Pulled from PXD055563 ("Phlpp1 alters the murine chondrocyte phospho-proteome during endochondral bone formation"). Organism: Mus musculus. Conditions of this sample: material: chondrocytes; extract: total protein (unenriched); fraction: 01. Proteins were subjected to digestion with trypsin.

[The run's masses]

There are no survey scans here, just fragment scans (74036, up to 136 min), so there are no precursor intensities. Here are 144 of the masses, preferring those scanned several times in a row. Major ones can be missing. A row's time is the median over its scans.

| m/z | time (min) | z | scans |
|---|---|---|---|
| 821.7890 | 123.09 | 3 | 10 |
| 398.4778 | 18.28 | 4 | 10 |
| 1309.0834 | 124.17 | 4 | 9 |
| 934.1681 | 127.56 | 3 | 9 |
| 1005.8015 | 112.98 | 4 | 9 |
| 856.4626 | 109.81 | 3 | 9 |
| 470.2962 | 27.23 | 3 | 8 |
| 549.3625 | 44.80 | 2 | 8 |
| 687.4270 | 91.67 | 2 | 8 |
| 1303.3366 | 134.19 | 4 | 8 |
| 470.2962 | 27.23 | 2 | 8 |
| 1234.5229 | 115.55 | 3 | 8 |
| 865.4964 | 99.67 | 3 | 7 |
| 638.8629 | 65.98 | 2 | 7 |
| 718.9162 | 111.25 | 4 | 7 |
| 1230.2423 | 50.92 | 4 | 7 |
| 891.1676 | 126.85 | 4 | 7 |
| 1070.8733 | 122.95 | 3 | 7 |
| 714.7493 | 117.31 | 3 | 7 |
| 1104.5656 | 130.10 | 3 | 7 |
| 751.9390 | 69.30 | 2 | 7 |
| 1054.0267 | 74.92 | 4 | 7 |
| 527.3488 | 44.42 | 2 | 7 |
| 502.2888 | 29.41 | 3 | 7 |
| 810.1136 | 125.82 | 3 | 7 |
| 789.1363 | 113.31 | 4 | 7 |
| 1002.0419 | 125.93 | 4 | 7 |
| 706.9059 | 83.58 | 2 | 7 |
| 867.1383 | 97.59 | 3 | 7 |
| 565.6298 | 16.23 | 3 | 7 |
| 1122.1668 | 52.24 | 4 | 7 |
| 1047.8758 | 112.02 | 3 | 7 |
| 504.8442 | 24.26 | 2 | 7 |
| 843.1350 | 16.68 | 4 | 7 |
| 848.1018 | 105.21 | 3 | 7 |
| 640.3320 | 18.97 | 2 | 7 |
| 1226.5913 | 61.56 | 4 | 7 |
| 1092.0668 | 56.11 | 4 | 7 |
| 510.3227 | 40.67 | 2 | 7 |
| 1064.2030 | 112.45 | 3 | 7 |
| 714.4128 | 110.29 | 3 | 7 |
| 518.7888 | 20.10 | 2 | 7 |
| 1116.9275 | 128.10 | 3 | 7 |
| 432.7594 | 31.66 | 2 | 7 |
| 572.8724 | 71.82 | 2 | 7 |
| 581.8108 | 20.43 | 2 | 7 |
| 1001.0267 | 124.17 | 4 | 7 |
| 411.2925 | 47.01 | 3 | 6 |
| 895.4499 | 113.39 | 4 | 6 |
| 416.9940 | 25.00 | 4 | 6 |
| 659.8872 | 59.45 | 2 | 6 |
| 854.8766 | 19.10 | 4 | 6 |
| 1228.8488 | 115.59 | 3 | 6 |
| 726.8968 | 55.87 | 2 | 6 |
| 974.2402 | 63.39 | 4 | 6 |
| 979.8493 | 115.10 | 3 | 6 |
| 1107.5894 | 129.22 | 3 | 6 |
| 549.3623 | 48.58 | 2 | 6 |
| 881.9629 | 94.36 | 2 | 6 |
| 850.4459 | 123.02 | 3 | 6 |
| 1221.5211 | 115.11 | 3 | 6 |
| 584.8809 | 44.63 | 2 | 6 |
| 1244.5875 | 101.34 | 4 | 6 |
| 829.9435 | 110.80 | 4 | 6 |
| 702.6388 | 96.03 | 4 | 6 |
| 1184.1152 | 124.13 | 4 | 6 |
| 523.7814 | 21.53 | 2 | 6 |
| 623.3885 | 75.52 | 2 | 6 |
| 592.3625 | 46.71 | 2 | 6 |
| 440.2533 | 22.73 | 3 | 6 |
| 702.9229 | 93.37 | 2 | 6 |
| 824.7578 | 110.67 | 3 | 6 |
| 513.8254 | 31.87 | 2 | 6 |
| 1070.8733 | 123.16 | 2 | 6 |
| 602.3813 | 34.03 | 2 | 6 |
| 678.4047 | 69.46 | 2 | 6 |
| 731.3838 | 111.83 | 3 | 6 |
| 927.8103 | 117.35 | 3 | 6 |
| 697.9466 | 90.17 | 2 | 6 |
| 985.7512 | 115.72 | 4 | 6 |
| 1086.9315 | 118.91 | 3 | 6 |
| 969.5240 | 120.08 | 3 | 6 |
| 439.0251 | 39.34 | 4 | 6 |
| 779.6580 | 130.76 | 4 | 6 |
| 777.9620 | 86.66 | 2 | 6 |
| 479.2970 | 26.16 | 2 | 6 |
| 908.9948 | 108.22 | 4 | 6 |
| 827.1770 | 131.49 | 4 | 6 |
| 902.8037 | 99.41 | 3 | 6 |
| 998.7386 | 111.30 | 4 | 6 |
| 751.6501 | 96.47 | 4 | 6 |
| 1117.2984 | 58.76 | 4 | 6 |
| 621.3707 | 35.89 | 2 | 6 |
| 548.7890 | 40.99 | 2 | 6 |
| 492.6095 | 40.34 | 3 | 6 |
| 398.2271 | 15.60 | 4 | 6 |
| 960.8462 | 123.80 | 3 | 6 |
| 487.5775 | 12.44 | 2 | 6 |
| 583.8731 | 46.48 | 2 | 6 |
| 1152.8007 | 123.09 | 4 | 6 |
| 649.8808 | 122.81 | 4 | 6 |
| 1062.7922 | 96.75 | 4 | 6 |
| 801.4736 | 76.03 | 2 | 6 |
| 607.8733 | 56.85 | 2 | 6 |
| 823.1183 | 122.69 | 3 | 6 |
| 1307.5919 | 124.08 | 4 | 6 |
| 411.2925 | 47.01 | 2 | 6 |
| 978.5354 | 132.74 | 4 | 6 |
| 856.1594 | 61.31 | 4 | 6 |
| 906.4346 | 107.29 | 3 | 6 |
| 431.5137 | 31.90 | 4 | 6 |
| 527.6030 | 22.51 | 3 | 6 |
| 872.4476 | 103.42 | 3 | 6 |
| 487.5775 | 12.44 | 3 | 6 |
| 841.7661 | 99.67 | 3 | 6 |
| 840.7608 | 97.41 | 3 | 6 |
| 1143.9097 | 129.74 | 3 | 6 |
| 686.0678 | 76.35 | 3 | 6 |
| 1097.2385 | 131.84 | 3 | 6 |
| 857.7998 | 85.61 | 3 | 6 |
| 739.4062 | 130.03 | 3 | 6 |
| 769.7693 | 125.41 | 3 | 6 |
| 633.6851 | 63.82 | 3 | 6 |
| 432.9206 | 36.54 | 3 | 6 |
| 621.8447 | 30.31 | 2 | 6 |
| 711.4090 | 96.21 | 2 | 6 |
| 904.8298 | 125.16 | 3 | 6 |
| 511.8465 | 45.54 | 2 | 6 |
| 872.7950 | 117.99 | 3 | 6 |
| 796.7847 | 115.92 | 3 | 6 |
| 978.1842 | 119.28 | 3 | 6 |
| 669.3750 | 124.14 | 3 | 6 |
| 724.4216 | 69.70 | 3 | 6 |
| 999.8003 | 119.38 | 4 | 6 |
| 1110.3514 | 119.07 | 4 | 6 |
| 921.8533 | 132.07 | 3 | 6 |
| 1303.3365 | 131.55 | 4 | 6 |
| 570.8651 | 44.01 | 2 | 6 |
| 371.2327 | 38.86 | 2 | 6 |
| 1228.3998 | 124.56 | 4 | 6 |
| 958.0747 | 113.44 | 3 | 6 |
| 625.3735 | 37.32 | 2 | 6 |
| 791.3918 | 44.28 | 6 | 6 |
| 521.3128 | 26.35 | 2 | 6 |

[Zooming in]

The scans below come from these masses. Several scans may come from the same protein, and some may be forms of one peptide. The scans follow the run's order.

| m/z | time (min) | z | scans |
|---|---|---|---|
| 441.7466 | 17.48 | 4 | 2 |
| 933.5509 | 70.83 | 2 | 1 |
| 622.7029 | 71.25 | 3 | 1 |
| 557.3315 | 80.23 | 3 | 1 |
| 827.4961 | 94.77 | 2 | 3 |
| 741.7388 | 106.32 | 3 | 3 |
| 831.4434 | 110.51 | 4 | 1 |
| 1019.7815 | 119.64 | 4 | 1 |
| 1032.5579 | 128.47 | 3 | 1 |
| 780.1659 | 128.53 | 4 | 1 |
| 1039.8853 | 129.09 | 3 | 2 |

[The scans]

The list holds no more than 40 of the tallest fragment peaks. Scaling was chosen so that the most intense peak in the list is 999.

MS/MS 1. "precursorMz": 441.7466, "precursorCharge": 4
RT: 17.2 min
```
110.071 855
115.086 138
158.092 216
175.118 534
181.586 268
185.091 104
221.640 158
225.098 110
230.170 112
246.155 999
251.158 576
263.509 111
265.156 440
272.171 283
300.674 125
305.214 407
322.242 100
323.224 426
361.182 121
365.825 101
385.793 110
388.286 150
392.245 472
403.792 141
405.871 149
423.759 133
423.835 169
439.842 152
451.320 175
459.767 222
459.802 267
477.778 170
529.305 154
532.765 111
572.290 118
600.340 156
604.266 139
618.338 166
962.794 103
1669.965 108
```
Suggested sequence: [+304.2071]-SHAQK[+304.2071]NEN[+0.9840]AR [0.99]
Protein: Myosin-9 (Myh9, Q8VDD5)
Peak labels: 110.071 (immonium H); 158.092 (y1-NH3); 175.118 (y1); 246.155 (y2); 265.156 (b2++); 300.674 (b3++); 305.214 (tag ion); 361.182 (y3); 392.245 (b1); 529.305 (b2); 600.340 (b3); 604.266 (y5); 618.338 (y8++)

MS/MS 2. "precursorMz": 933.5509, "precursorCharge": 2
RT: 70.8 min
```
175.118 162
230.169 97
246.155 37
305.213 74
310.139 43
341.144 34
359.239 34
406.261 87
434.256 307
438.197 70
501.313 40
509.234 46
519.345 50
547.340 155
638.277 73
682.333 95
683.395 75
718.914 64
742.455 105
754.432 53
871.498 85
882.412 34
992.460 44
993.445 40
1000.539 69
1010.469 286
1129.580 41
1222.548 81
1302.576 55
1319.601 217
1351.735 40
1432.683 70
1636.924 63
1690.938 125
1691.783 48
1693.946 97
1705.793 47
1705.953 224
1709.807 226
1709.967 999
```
Suggested sequence: [+304.2071]-K[+304.2071]EEELQAALAR [0.99]
Protein: Myosin-9 (Myh9, Q8VDD5) (or a close relative)
Peak labels: 175.118 (y1); 246.155 (y2); 305.213 (tag ion); 359.239 (y3); 501.313 (y5); 683.395 (b6++); 718.914 (b7++); 742.455 (y7); 754.432 (b8++); 871.498 (y8); 1000.539 (y9); 1129.580 (y10)
Likely interfering peptide: [+304.2071]-ELPPDQAEYC[+57.0215]IAR/2 at m/z 933.47, with 547.340 (b2); 682.333 (y5); 882.412 (y7); 1010.469 (y8); 1222.548 (y10); 1319.601 (y11); 1432.683 (y12)

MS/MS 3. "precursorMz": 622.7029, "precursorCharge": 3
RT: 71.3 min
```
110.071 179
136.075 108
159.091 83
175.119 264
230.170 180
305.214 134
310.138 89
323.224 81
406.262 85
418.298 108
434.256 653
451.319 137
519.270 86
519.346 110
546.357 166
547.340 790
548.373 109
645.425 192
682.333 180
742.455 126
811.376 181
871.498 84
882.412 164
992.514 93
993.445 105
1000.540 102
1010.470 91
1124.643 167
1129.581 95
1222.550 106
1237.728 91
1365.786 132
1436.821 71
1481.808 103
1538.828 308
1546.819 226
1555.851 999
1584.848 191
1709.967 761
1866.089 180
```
Same neutral mass as scan 2, in a different charge state and at about the same time. The peaks in common include that scan's y1, y7, y8, y9 and y10.
Suggested sequence: [+304.2071]-K[+304.2071]EEELQAALAR [0.90]
Protein: Myosin-9 (Myh9, Q8VDD5) (or a close relative)
Peak labels: 175.119 (y1); 305.214 (tag ion); 742.455 (y7); 871.498 (y8); 1000.540 (y9); 1124.643 (b4); 1129.581 (y10); 1237.728 (b5); 1365.786 (b6); 1436.821 (b7); 1866.089 (precursor)

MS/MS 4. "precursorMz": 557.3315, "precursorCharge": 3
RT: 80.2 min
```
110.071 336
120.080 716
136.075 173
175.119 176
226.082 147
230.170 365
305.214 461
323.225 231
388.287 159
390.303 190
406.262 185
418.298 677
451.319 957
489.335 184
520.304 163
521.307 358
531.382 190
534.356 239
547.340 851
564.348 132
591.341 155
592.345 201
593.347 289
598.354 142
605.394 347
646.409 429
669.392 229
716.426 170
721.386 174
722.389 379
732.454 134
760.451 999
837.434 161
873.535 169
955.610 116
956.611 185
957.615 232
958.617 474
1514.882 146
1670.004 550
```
Suggested sequence: [+304.2071]-LEVNLQAM[+15.9949]K[+304.2071] [0.99]
Protein: Myosin-9 (Myh9, Q8VDD5)
Peak labels: 305.214 (tag ion); 390.303 (a1); 418.298 (b1); 451.319 (y1); 534.356 (y2-CH4SO); 547.340 (b2); 598.354 (y2); 605.394 (y3-CH4SO); 646.409 (b3); 669.392 (y3); 732.454 (a4); 760.451 (b4); 873.535 (b5)

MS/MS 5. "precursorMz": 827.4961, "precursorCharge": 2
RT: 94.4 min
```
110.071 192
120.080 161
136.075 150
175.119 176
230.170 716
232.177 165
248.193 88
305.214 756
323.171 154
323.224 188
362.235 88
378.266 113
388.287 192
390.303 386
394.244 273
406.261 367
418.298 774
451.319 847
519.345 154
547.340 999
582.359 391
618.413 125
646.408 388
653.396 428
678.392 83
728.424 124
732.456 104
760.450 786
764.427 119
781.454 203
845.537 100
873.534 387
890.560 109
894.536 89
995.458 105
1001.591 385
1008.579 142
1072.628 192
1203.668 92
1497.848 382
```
Compared with scan 4, this peptide measures about 16.00 Da lighter. The peaks in common include that scan's b1, b2, b3, b4, b5 and y1. Moved by the same mass: scan 4's y2 to 582.359, y3 to 653.396.
Suggested sequence: [+304.2071]-LEVNLQAMK[+304.2071] [0.99]
Protein: Myosin-9 (Myh9, Q8VDD5)
Peak labels: 305.214 (tag ion); 390.303 (a1); 418.298 (b1); 451.319 (y1); 519.345 (a2); 547.340 (b2); 582.359 (y2); 618.413 (a3); 646.408 (b3); 653.396 (y3); 732.456 (a4); 760.450 (b4); 764.427 (y4-NH3); 781.454 (y4); 845.537 (a5); 873.534 (b5); 894.536 (y5); 1001.591 (b6); 1008.579 (y6); 1072.628 (b7); 1203.668 (b8)

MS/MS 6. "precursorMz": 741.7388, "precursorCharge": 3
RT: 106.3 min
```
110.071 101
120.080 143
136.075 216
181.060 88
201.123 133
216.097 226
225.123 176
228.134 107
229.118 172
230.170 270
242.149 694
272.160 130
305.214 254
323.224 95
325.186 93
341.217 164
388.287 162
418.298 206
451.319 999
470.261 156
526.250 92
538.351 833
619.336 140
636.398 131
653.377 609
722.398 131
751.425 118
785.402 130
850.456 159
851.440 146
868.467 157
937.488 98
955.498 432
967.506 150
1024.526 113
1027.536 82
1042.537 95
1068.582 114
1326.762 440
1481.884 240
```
Suggested sequence: LQVELDSVTGLLSQSDSK[+304.2071] [0.99]
Protein: Myosin-9 (Myh9, Q8VDD5)
Peak labels: 201.123 (int VT); 216.097 (int SQ); 225.123 (b2-NH3); 228.134 (int QV); 229.118 (int VE); 242.149 (b2); 272.160 (int TGL); 305.214 (tag ion); 341.217 (b3); 451.319 (y1); 470.261 (b4); 538.351 (y2); 653.377 (y3); 722.398 (y4-H2O); 785.402 (b7); 850.456 (y5-H2O); 851.440 (y5-NH3); 868.467 (y5); 937.488 (y6-H2O); 955.498 (y6); 967.506 (b9-H2O); 1024.526 (b10-H2O); 1042.537 (b10); 1068.582 (y7)

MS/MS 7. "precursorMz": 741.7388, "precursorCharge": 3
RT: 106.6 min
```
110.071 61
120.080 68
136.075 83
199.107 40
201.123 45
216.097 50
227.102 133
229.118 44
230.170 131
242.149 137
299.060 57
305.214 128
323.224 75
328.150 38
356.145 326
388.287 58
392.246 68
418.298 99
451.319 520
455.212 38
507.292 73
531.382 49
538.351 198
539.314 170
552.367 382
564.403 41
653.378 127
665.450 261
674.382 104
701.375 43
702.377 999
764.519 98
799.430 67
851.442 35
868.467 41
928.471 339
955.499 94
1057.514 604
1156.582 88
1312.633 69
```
Same precursor as scan 6 and at about the same time. The peaks in common include scan 6's b2, y1, y2, y3, y5 and y6.
Suggested sequence: LQVELDSVTGLLSQSDSK[+304.2071] [0.90]
Protein: Myosin-9 (Myh9, Q8VDD5)
Peak labels: 242.149 (b2); 305.214 (tag ion); 451.319 (y1); 538.351 (y2); 653.378 (y3); 851.442 (y5-NH3); 868.467 (y5); 955.499 (y6)

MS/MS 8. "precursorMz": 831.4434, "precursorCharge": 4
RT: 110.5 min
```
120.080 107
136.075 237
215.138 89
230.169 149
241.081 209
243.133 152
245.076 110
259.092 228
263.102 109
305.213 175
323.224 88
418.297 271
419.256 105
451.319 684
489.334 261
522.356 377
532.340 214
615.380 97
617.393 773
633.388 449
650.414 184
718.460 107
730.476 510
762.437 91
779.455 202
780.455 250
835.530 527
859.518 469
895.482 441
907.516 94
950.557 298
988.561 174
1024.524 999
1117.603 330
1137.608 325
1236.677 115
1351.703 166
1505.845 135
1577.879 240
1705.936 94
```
Suggested sequence: [+304.2071]-IAQLEEELEEEQGNTELIN[+0.9840]DRLK[+304.2071] [0.99]
Protein: Myosin-9 (Myh9, Q8VDD5)
Peak labels: 215.138 (int LE-CO); 241.081 (int EE-H2O); 243.133 (int LE); 259.092 (int EE); 305.213 (tag ion); 418.297 (b1); 451.319 (y1); 489.334 (b2); 617.393 (b3); 730.476 (b4); 835.530 (y4); 859.518 (b5); 950.557 (y5); 988.561 (b6); 1117.603 (b7); 1577.879 (y11); 1705.936 (y12)

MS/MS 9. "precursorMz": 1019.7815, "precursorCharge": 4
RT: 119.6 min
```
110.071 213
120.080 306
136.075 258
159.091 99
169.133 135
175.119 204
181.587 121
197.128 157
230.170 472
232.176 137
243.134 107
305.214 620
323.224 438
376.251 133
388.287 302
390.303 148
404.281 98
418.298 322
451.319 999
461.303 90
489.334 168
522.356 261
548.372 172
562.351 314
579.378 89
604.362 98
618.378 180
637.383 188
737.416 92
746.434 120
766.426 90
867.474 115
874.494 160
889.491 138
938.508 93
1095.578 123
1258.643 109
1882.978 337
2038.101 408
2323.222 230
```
Suggested sequence: [+304.2071]-ALEQQVEEM[+15.9949]K[+304.2071]TQLEELEDELQATEDAK[+304.2071] [0.90]
Protein: Myosin-9 (Myh9, Q8VDD5)
Peak labels: 305.214 (tag ion); 376.251 (b1); 451.319 (y1); 489.334 (b2); 522.356 (y2); 618.378 (b3); 637.383 (y3); 746.434 (b4); 766.426 (y4); 867.474 (y5); 874.494 (b5); 938.508 (y6)

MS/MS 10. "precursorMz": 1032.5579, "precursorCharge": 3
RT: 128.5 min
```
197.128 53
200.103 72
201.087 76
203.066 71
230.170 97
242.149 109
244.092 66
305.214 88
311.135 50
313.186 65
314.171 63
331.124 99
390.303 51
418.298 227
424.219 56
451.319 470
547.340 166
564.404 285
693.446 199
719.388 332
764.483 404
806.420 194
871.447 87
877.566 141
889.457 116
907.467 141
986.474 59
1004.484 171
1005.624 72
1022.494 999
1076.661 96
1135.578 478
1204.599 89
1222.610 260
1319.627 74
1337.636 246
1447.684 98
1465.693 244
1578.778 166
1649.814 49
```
Suggested sequence: [+304.2071]-LEGDSTDLSDQIAELQAQIAELK[+304.2071] [0.99]
Protein: Myosin-9 (Myh9, Q8VDD5)
Peak labels: 200.103 (int QA); 201.087 (int AE); 203.066 (int DS); 242.149 (int QI); 244.092 (int DQ); 305.214 (tag ion); 313.186 (int QIA); 314.171 (int IAE); 331.124 (int SDQ); 390.303 (a1); 418.298 (b1); 451.319 (y1); 547.340 (b2); 564.404 (y2); 693.446 (y3); 719.388 (b4); 764.483 (y4); 806.420 (b5); 877.566 (y5); 889.457 (b6-H2O); 907.467 (b6); 1004.484 (b7-H2O); 1005.624 (y6); 1022.494 (b7); 1076.661 (y7); 1135.578 (b8); 1204.599 (b9-H2O); 1222.610 (b9); 1319.627 (b10-H2O); 1337.636 (b10); 1447.684 (b11-H2O); 1465.693 (b11); 1578.778 (b12); 1649.814 (b13)

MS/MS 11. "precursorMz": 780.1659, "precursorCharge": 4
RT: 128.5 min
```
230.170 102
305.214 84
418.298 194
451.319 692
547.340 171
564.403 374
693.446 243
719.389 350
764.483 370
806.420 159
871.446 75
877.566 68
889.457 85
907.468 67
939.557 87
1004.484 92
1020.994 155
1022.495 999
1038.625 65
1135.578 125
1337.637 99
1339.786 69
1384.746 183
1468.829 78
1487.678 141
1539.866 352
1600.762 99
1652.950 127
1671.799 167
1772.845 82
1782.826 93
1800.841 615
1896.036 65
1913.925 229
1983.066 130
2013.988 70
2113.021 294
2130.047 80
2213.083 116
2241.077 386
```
Against scan 10, the neutral mass is about 21.98 Da heavier. Shared peaks include scan 10's b7, b8, b10, y1, y2, y3, y4 and y5.
Suggested sequence: [+304.2071]-LEGDSTDLSDQIAELQAQIAELK[+304.2071] plus a sodium ion in place of a proton (+21.982 Da), site not determined [0.90]
Protein: Myosin-9 (Myh9, Q8VDD5)
Peak labels: 305.214 (tag ion); 418.298 (b1); 451.319 (y1); 547.340 (b2); 564.403 (y2); 693.446 (y3); 719.389 (b4); 764.483 (y4); 806.420 (b5); 877.566 (y5); 889.457 (b6-H2O); 907.468 (b6); 1004.484 (b7-H2O); 1022.495 (b7); 1135.578 (b8); 1337.637 (b10); 1468.829 (y10); 1539.866 (y11); 1652.950 (y12); 1772.845 (a14); 1782.826 (b14-H2O); 1800.841 (b14); 1896.036 (y14); 1913.925 (b15); 1983.066 (y15); 2113.021 (b17); 2213.083 (a18); 2241.077 (b18)

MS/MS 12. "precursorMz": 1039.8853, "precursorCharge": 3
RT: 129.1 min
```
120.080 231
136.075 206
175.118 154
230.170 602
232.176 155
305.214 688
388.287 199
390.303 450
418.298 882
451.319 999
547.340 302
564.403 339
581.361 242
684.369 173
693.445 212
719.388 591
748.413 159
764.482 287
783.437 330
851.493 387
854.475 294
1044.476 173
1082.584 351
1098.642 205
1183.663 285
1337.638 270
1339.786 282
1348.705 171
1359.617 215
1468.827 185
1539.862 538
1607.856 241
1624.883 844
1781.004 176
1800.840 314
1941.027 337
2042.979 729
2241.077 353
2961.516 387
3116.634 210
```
The same neutral mass as scan 11, in a different charge state. Shared peaks include scan 11's b14, b18, y1, y2, y3, y4, y10 and y11.
Suggested sequence: [+304.2071]-LEGDSTDLSDQIAELQAQIAELK[+304.2071], carrying a sodium ion in place of a proton (+21.982 Da) at an undetermined site [0.90]
Protein: Myosin-9 (Myh9, Q8VDD5)
Peak labels: 305.214 (tag ion); 390.303 (a1); 418.298 (b1); 451.319 (y1); 547.340 (b2); 564.403 (y2); 693.445 (y3); 719.388 (b4); 764.482 (y4); 1337.638 (b10); 1468.827 (y10); 1539.862 (y11); 1781.004 (y13); 1800.840 (b14); 2241.077 (b18)

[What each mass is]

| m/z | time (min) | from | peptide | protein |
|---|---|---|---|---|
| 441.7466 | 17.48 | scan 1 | [+304.2071]-SHAQK[+304.2071]NEN[+0.9840]AR | Myh9 |
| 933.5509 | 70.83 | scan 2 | [+304.2071]-K[+304.2071]EEELQAALAR | Myh9 (or a close relative) |
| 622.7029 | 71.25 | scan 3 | [+304.2071]-K[+304.2071]EEELQAALAR | Myh9 (or a close relative) |
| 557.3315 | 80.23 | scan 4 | [+304.2071]-LEVNLQAM[+15.9949]K[+304.2071] | Myh9 |
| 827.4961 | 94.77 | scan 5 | [+304.2071]-LEVNLQAMK[+304.2071] | Myh9 |
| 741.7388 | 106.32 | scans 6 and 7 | LQVELDSVTGLLSQSDSK[+304.2071] | Myh9 |
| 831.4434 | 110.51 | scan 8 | [+304.2071]-IAQLEEELEEEQGNTELIN[+0.9840]DRLK[+304.2071] | Myh9 |
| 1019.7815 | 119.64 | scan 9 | [+304.2071]-ALEQQVEEM[+15.9949]K[+304.2071]TQLEELEDELQATEDAK[+304.2071] | Myh9 |
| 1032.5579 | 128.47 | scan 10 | [+304.2071]-LEGDSTDLSDQIAELQAQIAELK[+304.2071] | Myh9 |
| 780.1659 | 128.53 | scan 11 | [+304.2071]-LEGDSTDLSDQIAELQAQIAELK[+304.2071] with a sodium ion in place of a proton (+21.982 Da) (unlocalised) | Myh9 |
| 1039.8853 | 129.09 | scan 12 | [+304.2071]-LEGDSTDLSDQIAELQAQIAELK[+304.2071] + a sodium ion in place of a proton (+21.982 Da) (site open) | Myh9 |

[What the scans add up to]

- Scans 1, 2, 3, 4, 5, 6, 7, 8, 9, 10, 11 and 12: 7 peptides of Myosin-9 (Myh9, Q8VDD5). These scans cover residues 1053-1075, 1081-1091, 1278-1295, 1529-1555, 1558-1566, 1731-1753 and 1771-1780 of its 1960 residues. 1 of the peptides could also come from a close relative.